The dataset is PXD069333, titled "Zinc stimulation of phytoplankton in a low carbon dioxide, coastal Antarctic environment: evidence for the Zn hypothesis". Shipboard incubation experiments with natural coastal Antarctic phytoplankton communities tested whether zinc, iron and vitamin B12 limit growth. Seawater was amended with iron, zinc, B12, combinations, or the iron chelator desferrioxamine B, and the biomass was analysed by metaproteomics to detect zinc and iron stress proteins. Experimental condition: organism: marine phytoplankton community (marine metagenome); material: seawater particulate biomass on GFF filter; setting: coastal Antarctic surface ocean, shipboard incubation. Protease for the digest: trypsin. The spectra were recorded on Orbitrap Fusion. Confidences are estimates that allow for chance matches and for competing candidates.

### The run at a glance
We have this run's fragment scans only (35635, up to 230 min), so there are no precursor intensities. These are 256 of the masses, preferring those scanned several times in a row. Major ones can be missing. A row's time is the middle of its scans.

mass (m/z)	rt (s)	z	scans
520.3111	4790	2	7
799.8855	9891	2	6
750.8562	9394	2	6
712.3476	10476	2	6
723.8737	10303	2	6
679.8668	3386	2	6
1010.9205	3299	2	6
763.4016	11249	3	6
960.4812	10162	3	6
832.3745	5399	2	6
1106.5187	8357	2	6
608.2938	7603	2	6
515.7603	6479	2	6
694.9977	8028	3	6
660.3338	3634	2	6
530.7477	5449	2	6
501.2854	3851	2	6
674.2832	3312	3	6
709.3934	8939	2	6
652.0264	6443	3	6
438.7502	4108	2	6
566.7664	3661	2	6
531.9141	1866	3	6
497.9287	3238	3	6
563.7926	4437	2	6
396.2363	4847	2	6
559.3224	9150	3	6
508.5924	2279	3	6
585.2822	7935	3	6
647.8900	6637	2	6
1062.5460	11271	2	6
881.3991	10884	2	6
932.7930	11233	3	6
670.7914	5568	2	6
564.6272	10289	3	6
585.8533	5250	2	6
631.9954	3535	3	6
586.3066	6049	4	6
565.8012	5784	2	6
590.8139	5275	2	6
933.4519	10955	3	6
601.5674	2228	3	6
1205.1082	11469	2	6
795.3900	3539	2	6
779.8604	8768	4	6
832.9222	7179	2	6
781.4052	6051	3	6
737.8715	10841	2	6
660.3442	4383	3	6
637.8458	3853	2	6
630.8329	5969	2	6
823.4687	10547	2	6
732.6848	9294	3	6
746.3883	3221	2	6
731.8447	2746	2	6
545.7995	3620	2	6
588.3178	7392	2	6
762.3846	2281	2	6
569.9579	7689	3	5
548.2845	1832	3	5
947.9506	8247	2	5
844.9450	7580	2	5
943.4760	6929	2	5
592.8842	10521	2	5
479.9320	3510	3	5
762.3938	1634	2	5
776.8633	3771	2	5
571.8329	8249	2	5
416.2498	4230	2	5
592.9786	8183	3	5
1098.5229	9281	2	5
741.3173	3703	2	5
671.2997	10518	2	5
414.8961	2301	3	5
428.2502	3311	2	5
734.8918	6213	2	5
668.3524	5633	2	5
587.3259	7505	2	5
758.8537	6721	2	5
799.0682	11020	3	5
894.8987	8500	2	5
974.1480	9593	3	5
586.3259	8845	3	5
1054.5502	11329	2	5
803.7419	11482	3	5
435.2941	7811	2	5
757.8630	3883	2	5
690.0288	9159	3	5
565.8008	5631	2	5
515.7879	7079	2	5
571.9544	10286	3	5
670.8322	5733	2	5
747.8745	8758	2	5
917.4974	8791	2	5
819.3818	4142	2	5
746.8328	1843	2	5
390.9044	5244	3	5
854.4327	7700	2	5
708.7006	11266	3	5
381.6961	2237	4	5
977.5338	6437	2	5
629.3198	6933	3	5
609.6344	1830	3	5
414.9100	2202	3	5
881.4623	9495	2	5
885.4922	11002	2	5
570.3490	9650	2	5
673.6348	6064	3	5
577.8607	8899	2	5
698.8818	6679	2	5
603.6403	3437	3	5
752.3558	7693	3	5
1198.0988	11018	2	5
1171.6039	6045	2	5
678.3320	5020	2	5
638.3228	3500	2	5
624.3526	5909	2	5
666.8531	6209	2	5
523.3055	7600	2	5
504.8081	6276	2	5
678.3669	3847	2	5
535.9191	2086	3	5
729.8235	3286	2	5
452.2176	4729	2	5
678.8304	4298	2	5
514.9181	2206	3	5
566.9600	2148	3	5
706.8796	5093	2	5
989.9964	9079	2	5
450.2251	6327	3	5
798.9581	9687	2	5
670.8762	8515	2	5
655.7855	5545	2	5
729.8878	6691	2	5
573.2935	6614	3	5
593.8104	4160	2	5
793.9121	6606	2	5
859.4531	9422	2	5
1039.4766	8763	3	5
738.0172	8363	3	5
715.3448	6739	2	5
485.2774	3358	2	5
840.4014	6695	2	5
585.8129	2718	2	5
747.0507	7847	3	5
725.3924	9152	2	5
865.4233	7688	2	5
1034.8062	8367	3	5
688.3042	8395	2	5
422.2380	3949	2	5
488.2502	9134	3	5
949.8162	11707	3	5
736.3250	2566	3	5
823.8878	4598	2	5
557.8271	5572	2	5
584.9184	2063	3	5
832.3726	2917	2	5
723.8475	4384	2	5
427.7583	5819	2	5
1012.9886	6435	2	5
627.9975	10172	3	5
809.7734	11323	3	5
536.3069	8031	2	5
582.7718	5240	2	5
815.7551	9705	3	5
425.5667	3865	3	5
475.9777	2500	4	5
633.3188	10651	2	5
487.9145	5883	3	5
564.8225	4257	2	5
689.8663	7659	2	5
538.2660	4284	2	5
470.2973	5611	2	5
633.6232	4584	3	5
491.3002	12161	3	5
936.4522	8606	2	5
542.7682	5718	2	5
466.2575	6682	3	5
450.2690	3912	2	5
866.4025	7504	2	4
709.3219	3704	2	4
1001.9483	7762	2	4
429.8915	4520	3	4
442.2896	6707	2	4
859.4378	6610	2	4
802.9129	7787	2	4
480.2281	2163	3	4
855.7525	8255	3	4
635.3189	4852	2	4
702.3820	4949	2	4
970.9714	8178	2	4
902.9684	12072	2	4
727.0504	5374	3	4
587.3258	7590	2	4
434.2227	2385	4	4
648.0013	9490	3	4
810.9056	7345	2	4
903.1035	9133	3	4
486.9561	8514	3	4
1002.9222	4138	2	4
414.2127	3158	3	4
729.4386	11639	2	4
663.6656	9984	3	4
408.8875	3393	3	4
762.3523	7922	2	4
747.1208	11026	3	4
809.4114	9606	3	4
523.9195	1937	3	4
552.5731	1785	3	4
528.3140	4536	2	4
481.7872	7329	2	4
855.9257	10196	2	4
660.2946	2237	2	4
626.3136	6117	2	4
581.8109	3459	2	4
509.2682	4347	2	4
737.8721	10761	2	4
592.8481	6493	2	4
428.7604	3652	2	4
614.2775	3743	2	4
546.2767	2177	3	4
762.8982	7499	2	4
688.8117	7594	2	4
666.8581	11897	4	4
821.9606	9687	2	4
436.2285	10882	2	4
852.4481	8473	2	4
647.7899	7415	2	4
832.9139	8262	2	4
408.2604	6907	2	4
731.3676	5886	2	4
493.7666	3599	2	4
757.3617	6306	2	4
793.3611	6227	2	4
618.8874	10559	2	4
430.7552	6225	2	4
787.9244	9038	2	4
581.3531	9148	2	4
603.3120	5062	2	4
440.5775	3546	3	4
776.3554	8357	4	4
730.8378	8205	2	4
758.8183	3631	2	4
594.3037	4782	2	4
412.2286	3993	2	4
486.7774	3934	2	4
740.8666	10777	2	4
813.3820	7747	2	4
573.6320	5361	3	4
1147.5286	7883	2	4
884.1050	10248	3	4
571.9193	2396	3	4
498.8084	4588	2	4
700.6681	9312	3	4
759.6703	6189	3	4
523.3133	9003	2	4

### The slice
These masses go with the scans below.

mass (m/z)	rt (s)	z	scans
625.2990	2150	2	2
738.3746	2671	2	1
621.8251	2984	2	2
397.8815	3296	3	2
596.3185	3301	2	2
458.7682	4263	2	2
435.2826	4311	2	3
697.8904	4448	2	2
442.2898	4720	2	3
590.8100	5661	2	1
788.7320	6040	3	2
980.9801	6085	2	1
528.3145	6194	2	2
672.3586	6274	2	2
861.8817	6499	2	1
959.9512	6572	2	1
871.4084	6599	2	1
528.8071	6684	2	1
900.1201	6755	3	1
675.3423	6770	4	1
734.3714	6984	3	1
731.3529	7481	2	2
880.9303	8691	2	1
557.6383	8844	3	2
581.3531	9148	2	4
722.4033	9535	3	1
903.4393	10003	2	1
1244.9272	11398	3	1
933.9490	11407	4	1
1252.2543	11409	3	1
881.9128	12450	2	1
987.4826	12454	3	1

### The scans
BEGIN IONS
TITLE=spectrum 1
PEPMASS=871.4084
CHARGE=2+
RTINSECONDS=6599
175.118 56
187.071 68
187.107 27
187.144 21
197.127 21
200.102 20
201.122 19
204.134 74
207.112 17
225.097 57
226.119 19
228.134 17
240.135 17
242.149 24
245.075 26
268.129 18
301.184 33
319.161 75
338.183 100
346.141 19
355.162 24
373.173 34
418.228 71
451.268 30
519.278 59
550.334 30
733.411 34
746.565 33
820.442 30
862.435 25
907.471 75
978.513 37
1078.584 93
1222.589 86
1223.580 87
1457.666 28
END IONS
Fragment ions: 187.107 (y2-NH3+); 201.122 (internal VT); 204.134 (y2+); 245.075 (internal DE); 319.161 (y3+); 355.162 (b4-H2O+); 373.173 (b4+); 418.228 (y4+); 519.278 (y5+); 733.411 (y7+); 820.442 (y8+); 907.471 (y9+); 978.513 (y10+); 1222.589 (y12+)
Candidates:
* GDVTFDEASSTLTVDGK [99%]

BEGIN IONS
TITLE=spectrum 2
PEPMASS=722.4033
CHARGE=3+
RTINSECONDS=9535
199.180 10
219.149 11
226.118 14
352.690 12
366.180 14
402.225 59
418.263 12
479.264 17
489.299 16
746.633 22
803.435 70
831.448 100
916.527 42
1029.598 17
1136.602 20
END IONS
Fragment ions: 226.118 (internal PQ); 352.690 (b6++); 366.180 (b3+); 402.225 (b7++); 418.263 (y4+); 479.264 (b4+); 489.299 (y5+); 803.435 (b7+); 831.448 (y9+); 916.527 (b8+); 1029.598 (b9+); 1136.602 (y12+)
Candidates:
* VHELPQVLLFSAPSSAALASK [90%]

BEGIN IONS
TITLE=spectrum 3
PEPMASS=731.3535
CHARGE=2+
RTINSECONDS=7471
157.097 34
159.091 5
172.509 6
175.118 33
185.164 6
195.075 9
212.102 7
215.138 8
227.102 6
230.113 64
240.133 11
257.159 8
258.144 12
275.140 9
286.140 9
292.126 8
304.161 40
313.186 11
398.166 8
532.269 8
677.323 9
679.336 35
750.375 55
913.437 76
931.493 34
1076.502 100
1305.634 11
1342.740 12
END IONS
Fragment ions: 157.097 (b2+); 175.118 (y1+); 212.102 (internal TQ-H2O); 230.113 (internal TQ); 240.133 (b3-H2O+); 258.144 (b3+); 292.126 (internal QY); 304.161 (y2+); 532.269 (y4+); 679.336 (y5+); 750.375 (y6+); 913.437 (y7+); 1076.502 (y8+)
Candidates:
* GVTQYYAFVEER [99%]

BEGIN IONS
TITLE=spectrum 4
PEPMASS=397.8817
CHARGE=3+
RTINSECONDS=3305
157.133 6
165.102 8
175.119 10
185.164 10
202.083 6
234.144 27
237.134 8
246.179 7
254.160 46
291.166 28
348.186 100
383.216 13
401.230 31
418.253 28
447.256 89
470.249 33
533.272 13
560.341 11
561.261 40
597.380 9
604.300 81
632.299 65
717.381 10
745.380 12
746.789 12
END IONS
Fragment ions: 202.083 (internal GGS); 234.144 (y2+); 237.134 (b2-NH3+); 254.160 (b2+); 291.166 (y3+); 348.186 (y4+); 383.216 (b3-H2O+); 401.230 (b3+); 447.256 (y5+); 560.341 (y6+); 561.261 (b4+); 604.300 (a5+); 632.299 (b5+); 717.381 (a6+); 745.380 (b6+)
Candidates:
* RPFC[Carbamidomethyl]AIVGGSK [99%]

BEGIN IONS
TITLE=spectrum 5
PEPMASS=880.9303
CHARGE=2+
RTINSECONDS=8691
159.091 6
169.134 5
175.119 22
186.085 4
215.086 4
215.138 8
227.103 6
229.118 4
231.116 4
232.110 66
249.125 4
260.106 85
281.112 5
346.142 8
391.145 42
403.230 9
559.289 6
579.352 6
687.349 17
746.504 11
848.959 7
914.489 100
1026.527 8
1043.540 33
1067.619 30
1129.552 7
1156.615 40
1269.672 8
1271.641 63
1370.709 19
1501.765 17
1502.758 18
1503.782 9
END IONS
Fragment ions: 175.119 (y1+); 227.103 (internal EP); 229.118 (internal DL); 231.116 (internal VM); 232.110 (a2+); 260.106 (b2+); 346.142 (internal MVD); 391.145 (b3+); 403.230 (y3+); 914.489 (y8+); 1043.540 (y9+); 1156.615 (y10+); 1271.641 (y11+); 1370.709 (y12+); 1501.765 (y13+); 1502.758 (y13+ iso1)
Candidates:
* C[Carbamidomethyl]VMVDLEPTVVDEVR [99%]

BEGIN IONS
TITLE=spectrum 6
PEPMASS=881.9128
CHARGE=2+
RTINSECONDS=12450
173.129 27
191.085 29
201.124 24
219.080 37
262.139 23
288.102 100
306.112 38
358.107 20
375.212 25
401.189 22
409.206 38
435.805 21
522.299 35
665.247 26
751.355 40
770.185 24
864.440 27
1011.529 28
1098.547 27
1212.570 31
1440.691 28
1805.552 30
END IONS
Fragment ions: 173.129 (internal SI-CO); 191.085 (a2+); 201.124 (internal SI); 219.080 (b2+); 262.139 (y2+); 288.102 (b3-H2O+); 306.112 (b3+); 401.189 (b4-H2O+); 409.206 (y3+); 522.299 (y4+); 751.355 (y6+); 864.440 (y7+); 1011.529 (y8+); 1098.547 (y9+); 1212.570 (y10+)
Candidates:
* AM[Oxidation]SIMNSFINDIFDK selected as M+1 [99%]

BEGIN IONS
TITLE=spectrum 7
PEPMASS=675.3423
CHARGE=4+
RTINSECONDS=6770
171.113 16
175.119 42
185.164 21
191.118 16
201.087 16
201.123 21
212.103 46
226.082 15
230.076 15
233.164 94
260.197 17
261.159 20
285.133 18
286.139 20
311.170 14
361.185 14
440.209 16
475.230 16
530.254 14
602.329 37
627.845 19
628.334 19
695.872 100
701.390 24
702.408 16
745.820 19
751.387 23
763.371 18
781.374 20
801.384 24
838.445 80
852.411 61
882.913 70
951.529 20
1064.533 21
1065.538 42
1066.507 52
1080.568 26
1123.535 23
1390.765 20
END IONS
Fragment ions: 171.113 (internal AV); 175.119 (y1+); 212.103 (internal PN); 230.076 (internal DN); 286.139 (internal AVD); 311.170 (internal PNV); 361.185 (y3+); 602.329 (y5+); 695.872 (y12++); 701.390 (y6+); 751.387 (y13-NH3++); 763.371 (b7-H2O+); 781.374 (b7+); 801.384 (b15-NH3++); 838.445 (y7+); 852.411 (b8+); 951.529 (y8+); 1066.507 (b10+); 1080.568 (y9+); 1390.765 (y12+)
Candidates:
* KSETFSTAVDNQPNVEIHVLQGER [90%]

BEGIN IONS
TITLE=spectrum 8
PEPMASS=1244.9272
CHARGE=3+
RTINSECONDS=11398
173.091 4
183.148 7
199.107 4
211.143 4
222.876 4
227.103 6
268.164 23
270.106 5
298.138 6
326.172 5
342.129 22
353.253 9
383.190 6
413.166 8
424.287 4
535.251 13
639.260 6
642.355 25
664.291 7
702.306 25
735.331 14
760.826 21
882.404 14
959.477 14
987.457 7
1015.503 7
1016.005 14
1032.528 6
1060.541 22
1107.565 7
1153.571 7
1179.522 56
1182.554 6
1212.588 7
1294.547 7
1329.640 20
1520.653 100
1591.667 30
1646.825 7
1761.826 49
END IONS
Fragment ions: 173.091 (a2+); 183.148 (internal PL-CO); 199.107 (internal TP); 211.143 (internal PL); 227.103 (internal PE); 268.164 (internal PLG); 270.106 (internal PGD); 298.138 (internal APE); 326.172 (internal DPL); 342.129 (internal PED); 383.190 (internal PGDL); 413.166 (internal APED); 535.251 (y4+); 639.260 (y11-NH3++); 642.355 (b6+); 664.291 (y5+); 735.331 (y6+); 760.826 (y13++); 882.404 (y7+); 959.477 (b9+); 1060.541 (b10+); 1179.522 (y10+); 1294.547 (y11+); 1329.640 (b13+); 1520.653 (y13+); 1591.667 (y14+); 1646.825 (b16+); 1761.826 (b17+)
Candidates:
* AETALRPGYTPGDLGFDPLGLAPEDPAEFAEMQEK [90%]

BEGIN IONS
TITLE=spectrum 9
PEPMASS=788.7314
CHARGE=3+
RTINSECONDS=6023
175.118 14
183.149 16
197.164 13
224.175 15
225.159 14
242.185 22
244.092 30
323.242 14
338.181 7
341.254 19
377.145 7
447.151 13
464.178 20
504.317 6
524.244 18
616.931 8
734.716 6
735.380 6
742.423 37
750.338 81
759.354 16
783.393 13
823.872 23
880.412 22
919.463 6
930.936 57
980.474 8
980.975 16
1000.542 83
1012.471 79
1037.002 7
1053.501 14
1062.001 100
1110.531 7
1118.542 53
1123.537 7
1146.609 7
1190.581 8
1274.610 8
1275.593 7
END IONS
Fragment ions: 224.175 (b2-H2O+); 225.159 (b2-NH3+); 242.185 (b2+); 323.242 (b3-H2O+); 338.181 (y2+); 341.254 (b3+); 504.317 (b4+); 524.244 (y4+); 750.338 (y6+); 823.872 (y14++); 880.412 (y15++); 930.936 (y16++); 1012.471 (y17++); 1062.001 (y18++); 1118.542 (y19++); 1190.581 (y10+)
Candidates:
* KLVYTIEAYAPSQKPEGERY and a sodium ion in place of a proton (+21.982 Da), position not fixed by the fragments [90%]

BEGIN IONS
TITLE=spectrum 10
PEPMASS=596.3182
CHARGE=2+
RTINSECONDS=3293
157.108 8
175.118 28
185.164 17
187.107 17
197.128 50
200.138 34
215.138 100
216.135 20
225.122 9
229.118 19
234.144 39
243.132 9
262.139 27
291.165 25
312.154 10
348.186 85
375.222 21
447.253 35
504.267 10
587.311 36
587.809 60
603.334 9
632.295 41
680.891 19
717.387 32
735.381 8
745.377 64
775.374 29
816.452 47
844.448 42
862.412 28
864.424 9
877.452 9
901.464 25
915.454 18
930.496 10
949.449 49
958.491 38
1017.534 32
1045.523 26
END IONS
Same neutral mass as scan 4, at another charge and at about the same time. The peaks in common include that scan's b5+, b6+, y2+, y3+, y4+ and y5+.
Fragment ions: 216.135 (y2-H2O+); 234.144 (y2+); 291.165 (y3+); 348.186 (y4+); 447.253 (y5+); 587.311 (precursor-H2O++); 587.809 (precursor-NH3++); 632.295 (b5+); 717.387 (a6+); 745.377 (b6+); 816.452 (a7+); 844.448 (b7+); 901.464 (b8+); 930.496 (a9+); 958.491 (b9+); 1045.523 (b10+)
Candidates:
* RPFC[Carbamidomethyl]AIVGGSK [99%]

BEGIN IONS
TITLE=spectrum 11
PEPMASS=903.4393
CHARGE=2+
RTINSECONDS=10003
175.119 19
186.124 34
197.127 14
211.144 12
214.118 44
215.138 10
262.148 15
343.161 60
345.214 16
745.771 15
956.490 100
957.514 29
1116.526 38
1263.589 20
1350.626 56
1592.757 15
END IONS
Fragment ions: 175.119 (y1+); 186.124 (a2+); 214.118 (b2+); 343.161 (b3+); 956.490 (y9+); 1116.526 (y10+); 1263.589 (y11+); 1350.626 (y12+); 1592.757 (y14+)
Candidates:
* NVELSFC[Carbamidomethyl]PGEGWLAAR [90%]

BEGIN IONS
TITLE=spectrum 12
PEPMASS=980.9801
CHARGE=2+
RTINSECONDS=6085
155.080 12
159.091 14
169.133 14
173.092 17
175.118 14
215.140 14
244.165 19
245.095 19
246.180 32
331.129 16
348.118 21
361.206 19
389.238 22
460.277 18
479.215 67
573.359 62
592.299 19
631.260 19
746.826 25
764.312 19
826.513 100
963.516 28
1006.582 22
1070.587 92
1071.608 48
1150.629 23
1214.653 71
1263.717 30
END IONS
Fragment ions: 155.080 (b2-H2O+); 173.092 (b2+); 245.095 (internal PM[Oxidation]); 246.180 (y2+); 361.206 (y3+); 460.277 (y4+); 573.359 (y5+); 826.513 (y8+); 1070.587 (y10+); 1214.653 (y12+)
Candidates:
* ATSDDGSIGSPM[Oxidation]PGVIVDVK [90%]

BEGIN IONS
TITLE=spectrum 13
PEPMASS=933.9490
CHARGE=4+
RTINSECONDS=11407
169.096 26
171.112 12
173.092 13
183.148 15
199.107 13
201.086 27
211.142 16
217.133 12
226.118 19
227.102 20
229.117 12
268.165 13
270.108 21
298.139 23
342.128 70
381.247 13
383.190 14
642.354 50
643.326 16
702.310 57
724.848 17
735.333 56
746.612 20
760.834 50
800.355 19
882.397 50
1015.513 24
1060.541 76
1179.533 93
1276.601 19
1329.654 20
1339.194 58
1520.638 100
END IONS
The same neutral mass as scan 8, in a different charge state and at about the same time. Recurring here: that scan's b6+, b10+, b13+, y6+, y7+, y10+, y13+ and y13++.
Fragment ions: 169.096 (internal AP); 171.112 (internal LG); 173.092 (a2+); 183.148 (internal PL-CO); 199.107 (internal TP); 201.086 (b2+); 211.142 (internal PL); 227.102 (internal PE); 229.117 (internal DL); 268.165 (internal PLG); 270.108 (internal PGD); 298.139 (internal APE); 342.128 (internal PED); 381.247 (internal PLGL); 383.190 (internal PGDL); 642.354 (b6+); 735.333 (y6+); 760.834 (y13++); 882.397 (y7+); 1060.541 (b10+); 1179.533 (y10+); 1329.654 (b13+); 1520.638 (y13+)
Candidates:
* AETALRPGYTPGDLGFDPLGLAPEDPAEFAEMQEK [60%]

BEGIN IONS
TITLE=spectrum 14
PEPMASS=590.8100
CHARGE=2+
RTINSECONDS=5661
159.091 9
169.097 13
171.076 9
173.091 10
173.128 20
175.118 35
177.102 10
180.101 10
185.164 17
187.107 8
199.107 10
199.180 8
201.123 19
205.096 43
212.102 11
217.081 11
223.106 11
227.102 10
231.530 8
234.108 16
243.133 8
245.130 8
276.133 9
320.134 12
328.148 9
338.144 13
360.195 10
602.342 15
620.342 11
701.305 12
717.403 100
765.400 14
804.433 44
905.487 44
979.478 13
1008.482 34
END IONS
Fragment ions: 173.091 (internal AT); 175.118 (y1+); 177.102 (a2+); 205.096 (b2+); 245.130 (internal PF); 276.133 (b3+); 360.195 (y3+); 620.342 (y5+); 717.403 (y6+); 804.433 (y7+); 905.487 (y8+)
Candidates:
* FGATSPFIQGR [99%]

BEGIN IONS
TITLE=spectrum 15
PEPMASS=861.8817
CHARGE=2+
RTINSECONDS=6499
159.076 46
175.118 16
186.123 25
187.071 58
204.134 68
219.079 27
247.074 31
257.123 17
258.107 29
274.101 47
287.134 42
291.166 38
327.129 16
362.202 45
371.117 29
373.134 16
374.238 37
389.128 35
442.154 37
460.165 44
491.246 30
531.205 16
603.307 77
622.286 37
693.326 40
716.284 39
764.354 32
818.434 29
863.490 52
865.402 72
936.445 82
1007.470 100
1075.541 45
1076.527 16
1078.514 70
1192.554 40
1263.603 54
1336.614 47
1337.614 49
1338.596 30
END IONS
Fragment ions: 159.076 (a2+); 186.123 (y2-H2O+); 187.071 (b2+); 204.134 (y2+); 257.123 (internal AAN); 258.107 (internal DAA); 274.101 (b3+); 291.166 (y3+); 362.202 (y4+); 371.117 (b4-H2O+); 389.128 (b4+); 442.154 (b5-H2O+); 460.165 (b5+); 491.246 (y5+); 531.205 (b6+); 622.286 (y6+); 693.326 (y7+); 716.284 (b8+); 764.354 (y8+); 865.402 (y9+); 936.445 (y10+); 1007.470 (y11+); 1078.514 (y12+); 1192.554 (y13+); 1263.603 (y14+)
Candidates:
* DASDAANAAATAAMEASGK [99%]

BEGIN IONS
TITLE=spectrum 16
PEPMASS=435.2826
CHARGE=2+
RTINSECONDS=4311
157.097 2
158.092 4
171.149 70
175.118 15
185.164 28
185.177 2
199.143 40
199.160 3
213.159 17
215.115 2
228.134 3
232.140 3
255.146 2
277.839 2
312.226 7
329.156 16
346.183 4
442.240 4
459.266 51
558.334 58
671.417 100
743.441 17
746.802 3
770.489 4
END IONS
Fragment ions: 158.092 (y1-NH3+); 171.149 (a2+); 175.118 (y1+); 185.164 (internal VI-CO); 199.143 (b2+); 213.159 (internal VI); 215.115 (y2-NH3+); 228.134 (internal LN); 232.140 (y2+); 312.226 (b3+); 329.156 (y3-NH3+); 346.183 (y3+); 442.240 (y4-NH3+); 459.266 (y4+); 558.334 (y5+); 671.417 (y6+); 770.489 (y7+)
Candidates:
* VVIVLNGR [98%]

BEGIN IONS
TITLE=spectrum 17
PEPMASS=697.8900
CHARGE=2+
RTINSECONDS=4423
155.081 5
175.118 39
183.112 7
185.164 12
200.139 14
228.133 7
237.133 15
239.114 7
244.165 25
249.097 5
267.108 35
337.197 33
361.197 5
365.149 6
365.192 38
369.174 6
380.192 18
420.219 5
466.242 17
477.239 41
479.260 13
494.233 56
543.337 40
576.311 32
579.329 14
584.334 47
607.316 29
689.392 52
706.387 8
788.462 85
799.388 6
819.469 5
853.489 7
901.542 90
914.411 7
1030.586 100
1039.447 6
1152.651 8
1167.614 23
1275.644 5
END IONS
Fragment ions: 175.118 (y1+); 200.139 (a2+); 228.133 (b2+); 237.133 (internal VH); 239.114 (internal HE-CO); 249.097 (internal HE-H2O); 267.108 (internal HE); 337.197 (a3+); 365.192 (b3+); 380.192 (internal HEI); 420.219 (y4+); 466.242 (a4+); 477.239 (y5+); 479.260 (internal VHEI); 494.233 (b4+); 576.311 (y6+); 607.316 (b5+); 689.392 (y7+); 706.387 (b6+); 788.462 (y8+); 819.469 (b7+); 901.542 (y9+); 1030.586 (y10+)
Candidates:
* QVHEIVLVGGSTR [99%]

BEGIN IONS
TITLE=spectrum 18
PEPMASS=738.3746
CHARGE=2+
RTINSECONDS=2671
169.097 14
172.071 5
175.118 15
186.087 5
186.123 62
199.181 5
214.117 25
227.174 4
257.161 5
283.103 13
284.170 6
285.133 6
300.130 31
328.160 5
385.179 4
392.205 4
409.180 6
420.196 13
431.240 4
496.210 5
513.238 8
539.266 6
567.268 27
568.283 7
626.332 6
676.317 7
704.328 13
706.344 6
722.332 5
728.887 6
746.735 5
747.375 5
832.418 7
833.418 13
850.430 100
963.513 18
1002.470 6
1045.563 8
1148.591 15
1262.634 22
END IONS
Fragment ions: 172.071 (internal NG); 186.087 (internal GQ); 186.123 (a2+); 214.117 (b2+); 284.170 (y2+); 285.133 (internal HF); 300.130 (internal NGQ); 328.160 (b3+); 385.179 (b4+); 420.196 (internal PNAH); 431.240 (y3+); 496.210 (b5-NH3+); 513.238 (b5+); 567.268 (internal PNAHF); 704.328 (internal PNAHFH); 706.344 (b7-NH3+); 850.430 (y7+); 963.513 (y8+); 1148.591 (y10+); 1262.634 (y11+)
Candidates:
* NVNGQIPNAHFHK [90%]

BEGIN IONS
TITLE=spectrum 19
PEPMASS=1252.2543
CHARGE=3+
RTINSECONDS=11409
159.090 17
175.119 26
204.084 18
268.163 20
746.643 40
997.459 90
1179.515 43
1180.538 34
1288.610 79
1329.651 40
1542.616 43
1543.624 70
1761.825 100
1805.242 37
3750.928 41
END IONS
Fragment ions: 268.163 (internal PLG); 997.459 (y18++); 1179.515 (y10+); 1288.610 (b25++); 1329.651 (b13+); 1542.616 (y13+); 1543.624 (y13+ iso1); 1761.825 (b17+)
Candidates:
* AETALRPGYTPGDLGFDPLGLAPEDPAEFAEMQEK and a sodium ion in place of a proton (+21.982 Da), position not fixed by the fragments [40%]

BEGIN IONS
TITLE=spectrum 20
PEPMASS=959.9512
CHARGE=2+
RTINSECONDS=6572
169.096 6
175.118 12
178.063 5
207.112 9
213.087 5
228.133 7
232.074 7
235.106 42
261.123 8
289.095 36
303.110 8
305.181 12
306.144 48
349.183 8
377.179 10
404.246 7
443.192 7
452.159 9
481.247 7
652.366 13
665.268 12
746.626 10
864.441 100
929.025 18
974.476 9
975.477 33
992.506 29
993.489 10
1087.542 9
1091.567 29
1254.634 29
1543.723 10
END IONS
Fragment ions: 207.112 (a2+); 213.087 (internal PD); 228.133 (internal VQ); 232.074 (internal AC[Carbamidomethyl]); 235.106 (b2+); 289.095 (internal C[Carbamidomethyl]Q); 303.110 (internal AAC[Carbamidomethyl]); 305.181 (y3+); 306.144 (b3+); 349.183 (a4+); 377.179 (b4+); 404.246 (y4+); 452.159 (internal C[Carbamidomethyl]QY); 652.366 (y6+); 665.268 (b6+); 864.441 (y8+); 974.476 (y9-H2O+); 975.477 (y9-NH3+); 992.506 (y9+); 1091.567 (y10+); 1254.634 (y11+)
Candidates:
* YAAAC[Carbamidomethyl]QYVQPDFTVSAK [99%]

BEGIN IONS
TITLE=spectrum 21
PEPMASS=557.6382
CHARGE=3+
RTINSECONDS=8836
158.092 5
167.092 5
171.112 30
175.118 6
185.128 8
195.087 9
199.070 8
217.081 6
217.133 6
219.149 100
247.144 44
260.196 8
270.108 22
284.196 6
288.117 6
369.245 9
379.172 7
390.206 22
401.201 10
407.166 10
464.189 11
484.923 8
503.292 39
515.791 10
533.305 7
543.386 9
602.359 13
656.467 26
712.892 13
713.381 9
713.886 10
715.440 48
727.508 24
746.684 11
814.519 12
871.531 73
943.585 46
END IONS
Fragment ions: 158.092 (y1-NH3+); 167.092 (internal GH-CO); 175.118 (y1+); 185.128 (internal LA); 195.087 (internal GH); 219.149 (a2+); 247.144 (b2+); 270.108 (internal PDG); 284.196 (internal VLA); 390.206 (y4+); 407.166 (internal PDGH); 464.189 (internal PDGHG); 503.292 (y5+); 533.305 (y11++); 602.359 (y6+); 712.892 (y14++); 715.440 (y7+); 814.519 (y8+); 871.531 (y9+)
Candidates:
* FVFPDGHGVIVLASGR [99%]

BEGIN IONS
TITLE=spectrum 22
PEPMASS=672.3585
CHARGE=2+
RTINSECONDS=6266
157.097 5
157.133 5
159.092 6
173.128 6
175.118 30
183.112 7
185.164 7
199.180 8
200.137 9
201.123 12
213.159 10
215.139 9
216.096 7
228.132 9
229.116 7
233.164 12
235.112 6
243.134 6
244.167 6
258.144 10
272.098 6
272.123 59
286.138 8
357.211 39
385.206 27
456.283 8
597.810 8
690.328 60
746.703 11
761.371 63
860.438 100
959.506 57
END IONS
Fragment ions: 157.097 (b2+); 159.092 (imm. W); 175.118 (y1+); 185.164 (internal IV-CO); 201.123 (internal DI-CO); 213.159 (internal IV); 216.096 (internal SQ); 228.132 (internal VAG); 229.116 (internal DI); 272.123 (b3+); 286.138 (internal GDI); 357.211 (a4+); 385.206 (b4+); 690.328 (y6+); 761.371 (y7+); 860.438 (y8+); 959.506 (y9+)
Candidates:
* VGDIVVAGSQWGR [99%]

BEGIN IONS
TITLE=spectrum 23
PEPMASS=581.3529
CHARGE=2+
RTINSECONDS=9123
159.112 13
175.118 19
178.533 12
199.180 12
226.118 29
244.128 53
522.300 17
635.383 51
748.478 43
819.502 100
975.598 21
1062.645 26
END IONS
Fragment ions: 159.112 (a2+); 175.118 (y1+); 226.118 (b3-H2O+); 244.128 (b3+); 522.300 (y4+); 635.383 (y5+); 748.478 (y6+); 819.502 (y7+); 975.598 (y9+); 1062.645 (y10+)
Candidates:
* VSGVALLALYR [99%]

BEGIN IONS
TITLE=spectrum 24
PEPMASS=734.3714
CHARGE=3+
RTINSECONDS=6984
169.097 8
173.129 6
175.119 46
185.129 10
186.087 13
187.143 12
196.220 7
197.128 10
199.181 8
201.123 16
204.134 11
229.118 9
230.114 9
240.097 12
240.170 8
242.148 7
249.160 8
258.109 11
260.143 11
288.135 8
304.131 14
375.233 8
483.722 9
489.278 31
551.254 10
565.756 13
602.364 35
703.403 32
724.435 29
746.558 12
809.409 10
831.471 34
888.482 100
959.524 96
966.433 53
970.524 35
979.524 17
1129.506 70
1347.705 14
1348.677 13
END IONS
Fragment ions: 173.129 (internal SI-CO); 175.119 (y1+); 185.129 (internal IA); 186.087 (internal AGG); 197.128 (internal PV); 201.123 (internal SI); 229.118 (internal VE); 230.114 (internal GAT); 242.148 (internal IAG); 260.143 (a2+); 288.135 (b2+); 375.233 (y3+); 483.722 (b8++); 489.278 (y4+); 602.364 (y5+); 703.403 (y6+); 831.471 (y8+); 888.482 (y9+); 959.524 (y10+); 966.433 (b8+); 1129.506 (b9+); 1347.705 (y13-NH3+)
Candidates:
* LC[Propionamide]ESHPVEYIAGGATLNSIR [70%]

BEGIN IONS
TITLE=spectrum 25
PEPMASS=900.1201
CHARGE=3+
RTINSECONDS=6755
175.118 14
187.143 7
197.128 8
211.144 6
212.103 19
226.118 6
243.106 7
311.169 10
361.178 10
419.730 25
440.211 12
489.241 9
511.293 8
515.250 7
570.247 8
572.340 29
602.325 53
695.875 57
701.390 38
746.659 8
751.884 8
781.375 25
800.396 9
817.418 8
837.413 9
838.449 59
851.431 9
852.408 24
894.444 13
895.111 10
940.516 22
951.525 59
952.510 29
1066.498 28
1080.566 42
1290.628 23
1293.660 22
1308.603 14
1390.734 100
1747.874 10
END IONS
The same neutral mass as scan 7, in a different charge state and at about the same time. The peaks in common include scan 7's y3+, y5+, y6+, y7+, y8+, y9+, y12+ and y12++.
Fragment ions: 175.118 (y1+); 212.103 (internal PN); 226.118 (internal QP); 243.106 (internal NQ); 311.169 (internal PNV); 361.178 (y3+); 419.730 (y7++); 440.211 (internal PNVE); 489.241 (y4+); 602.325 (y5+); 695.875 (y12++); 701.390 (y6+); 781.375 (b7+); 838.449 (y7+); 852.408 (b8+); 894.444 (precursor-NH3+++); 951.525 (y8+); 1066.498 (b10+); 1080.566 (y9+); 1308.603 (b12+); 1390.734 (y12+); 1747.874 (y15+)
Candidates:
* KSETFSTAVDNQPNVEIHVLQGER [99%]

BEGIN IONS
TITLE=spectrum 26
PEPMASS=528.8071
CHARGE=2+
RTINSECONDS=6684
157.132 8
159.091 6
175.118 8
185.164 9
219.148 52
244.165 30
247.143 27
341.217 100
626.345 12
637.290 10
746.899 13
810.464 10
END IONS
Fragment ions: 219.148 (a2+); 244.165 (y2+); 247.143 (b2+); 341.217 (y3+); 626.345 (y6+); 810.464 (y8+)
Candidates:
* FVALGIDPPK [90%]

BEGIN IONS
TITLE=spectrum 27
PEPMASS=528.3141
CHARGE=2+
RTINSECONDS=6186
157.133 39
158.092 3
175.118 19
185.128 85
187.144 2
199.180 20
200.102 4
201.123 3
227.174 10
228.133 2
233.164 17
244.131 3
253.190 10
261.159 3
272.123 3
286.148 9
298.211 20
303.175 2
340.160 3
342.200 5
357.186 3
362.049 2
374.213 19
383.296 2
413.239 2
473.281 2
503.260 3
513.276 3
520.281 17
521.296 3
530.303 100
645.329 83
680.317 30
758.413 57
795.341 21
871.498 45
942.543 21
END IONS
Fragment ions: 157.133 (a2+); 158.092 (y1-NH3+); 175.118 (y1+); 185.128 (b2+); 199.180 (internal LL-CO); 200.102 (internal AQ); 227.174 (internal LL); 228.133 (internal GVA); 272.123 (internal DGV); 286.148 (y2-NH3+); 298.211 (b3+); 303.175 (y2+); 342.200 (internal LLD); 357.186 (y3-NH3+); 374.213 (y3+); 413.239 (internal ALLD); 473.281 (y4+); 513.276 (y5-NH3+); 530.303 (y5+); 645.329 (y6+); 758.413 (y7+); 871.498 (y8+)
Candidates:
* IALLDGVAQR [99%]

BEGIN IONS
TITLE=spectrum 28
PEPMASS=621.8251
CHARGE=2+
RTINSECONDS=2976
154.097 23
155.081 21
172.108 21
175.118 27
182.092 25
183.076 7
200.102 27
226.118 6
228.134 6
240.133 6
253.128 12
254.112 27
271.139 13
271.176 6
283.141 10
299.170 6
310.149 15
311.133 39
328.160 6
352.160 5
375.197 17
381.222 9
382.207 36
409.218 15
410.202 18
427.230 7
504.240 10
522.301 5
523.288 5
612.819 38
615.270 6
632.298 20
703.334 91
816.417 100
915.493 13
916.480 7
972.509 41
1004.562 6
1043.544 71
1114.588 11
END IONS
Fragment ions: 172.108 (a2+); 175.118 (y1+); 182.092 (b2-H2O+); 183.076 (b2-NH3+); 200.102 (b2+); 228.134 (internal AGV); 253.128 (b3-H2O+); 254.112 (b3-NH3+); 271.139 (b3+); 299.170 (internal AAGV); 310.149 (b4-H2O+); 311.133 (b4-NH3+); 328.160 (b4+); 375.197 (y3+); 409.218 (b5-H2O+); 410.202 (b5-NH3+); 427.230 (b5+); 504.240 (y4+); 522.301 (b6-H2O+); 523.288 (b6-NH3+); 612.819 (precursor-H2O++); 615.270 (y5-NH3+); 632.298 (y5+); 703.334 (y6+); 816.417 (y7+); 915.493 (y8+); 972.509 (y9+); 1043.544 (y10+); 1114.588 (y11+)
Candidates:
* QAAGVIAQEAER [99%]

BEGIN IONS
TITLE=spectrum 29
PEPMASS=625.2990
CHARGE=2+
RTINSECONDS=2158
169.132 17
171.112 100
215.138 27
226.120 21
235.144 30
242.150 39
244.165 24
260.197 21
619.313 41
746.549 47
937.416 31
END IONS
Fragment ions: 171.112 (b2+); 242.150 (b3+); 260.197 (y2+); 619.313 (y5+); 937.416 (y8+)
Candidates:
* AVAAGM[Oxidation]NPM[Oxidation]DIK [90%]

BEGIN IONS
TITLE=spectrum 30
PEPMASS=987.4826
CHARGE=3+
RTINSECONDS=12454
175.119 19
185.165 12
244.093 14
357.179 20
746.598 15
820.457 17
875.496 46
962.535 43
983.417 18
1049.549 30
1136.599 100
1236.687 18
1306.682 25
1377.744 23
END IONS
Fragment ions: 175.119 (y1+); 875.496 (y7+); 962.535 (y8+); 983.417 (b8+); 1049.549 (y9+); 1136.599 (y10+); 1306.682 (y12+); 1377.744 (y13+)
Candidates:
* EGQNDIYYITGESIAAVSSSPFLETLR [90%]

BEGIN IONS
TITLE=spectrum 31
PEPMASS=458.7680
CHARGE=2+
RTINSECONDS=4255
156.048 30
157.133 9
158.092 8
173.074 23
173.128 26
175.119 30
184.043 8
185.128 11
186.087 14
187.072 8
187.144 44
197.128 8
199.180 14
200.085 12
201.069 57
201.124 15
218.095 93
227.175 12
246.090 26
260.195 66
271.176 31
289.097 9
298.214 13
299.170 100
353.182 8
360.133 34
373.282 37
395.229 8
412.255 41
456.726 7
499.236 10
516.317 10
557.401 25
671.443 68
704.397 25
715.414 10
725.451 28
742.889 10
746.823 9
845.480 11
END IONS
Fragment ions: 218.095 (a2+); 246.090 (b2+); 260.195 (y2+); 298.214 (internal ALL); 299.170 (internal NAL); 360.133 (b3+); 373.282 (y3+); 412.255 (internal NALL); 557.401 (y5+); 671.443 (y6+)
Candidates:
* AC[Propionamide]NALLLK [75%]

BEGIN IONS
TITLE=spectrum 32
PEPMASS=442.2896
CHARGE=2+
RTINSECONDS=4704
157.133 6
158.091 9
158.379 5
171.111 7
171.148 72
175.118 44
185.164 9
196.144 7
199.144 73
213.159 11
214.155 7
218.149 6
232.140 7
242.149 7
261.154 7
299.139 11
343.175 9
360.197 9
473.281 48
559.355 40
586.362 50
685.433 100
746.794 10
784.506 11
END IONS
Fragment ions: -
Candidates: no reliable match

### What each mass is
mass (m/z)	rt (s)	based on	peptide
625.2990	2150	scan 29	AVAAGM[Oxidation]NPM[Oxidation]DIK
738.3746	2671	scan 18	NVNGQIPNAHFHK
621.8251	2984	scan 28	QAAGVIAQEAER
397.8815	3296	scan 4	RPFC[Carbamidomethyl]AIVGGSK
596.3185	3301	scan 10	RPFC[Carbamidomethyl]AIVGGSK
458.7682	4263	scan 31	AC[Propionamide]NALLLK (uncertain)
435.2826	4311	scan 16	VVIVLNGR
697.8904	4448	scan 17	QVHEIVLVGGSTR
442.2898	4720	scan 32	unknown
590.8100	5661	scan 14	FGATSPFIQGR
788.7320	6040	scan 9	KLVYTIEAYAPSQKPEGERY + a sodium ion in place of a proton (+21.982 Da) (site open)
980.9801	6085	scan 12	ATSDDGSIGSPM[Oxidation]PGVIVDVK
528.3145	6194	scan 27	IALLDGVAQR
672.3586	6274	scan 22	VGDIVVAGSQWGR
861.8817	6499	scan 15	DASDAANAAATAAMEASGK
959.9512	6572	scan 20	YAAAC[Carbamidomethyl]QYVQPDFTVSAK
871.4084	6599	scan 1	GDVTFDEASSTLTVDGK
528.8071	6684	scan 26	FVALGIDPPK
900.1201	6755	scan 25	KSETFSTAVDNQPNVEIHVLQGER
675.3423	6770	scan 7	KSETFSTAVDNQPNVEIHVLQGER
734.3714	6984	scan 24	LC[Propionamide]ESHPVEYIAGGATLNSIR (uncertain)
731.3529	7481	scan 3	GVTQYYAFVEER
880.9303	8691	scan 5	C[Carbamidomethyl]VMVDLEPTVVDEVR
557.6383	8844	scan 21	FVFPDGHGVIVLASGR
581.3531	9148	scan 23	VSGVALLALYR
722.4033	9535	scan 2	VHELPQVLLFSAPSSAALASK
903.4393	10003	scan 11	NVELSFC[Carbamidomethyl]PGEGWLAAR
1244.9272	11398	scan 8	AETALRPGYTPGDLGFDPLGLAPEDPAEFAEMQEK
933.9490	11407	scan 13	AETALRPGYTPGDLGFDPLGLAPEDPAEFAEMQEK (uncertain)
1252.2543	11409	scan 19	AETALRPGYTPGDLGFDPLGLAPEDPAEFAEMQEK and a sodium ion in place of a proton (+21.982 Da), position not fixed by the fragments (only a guess)
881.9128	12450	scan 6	AM[Oxidation]SIMNSFINDIFDK selected as M+1
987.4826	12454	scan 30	EGQNDIYYITGESIAAVSSSPFLETLR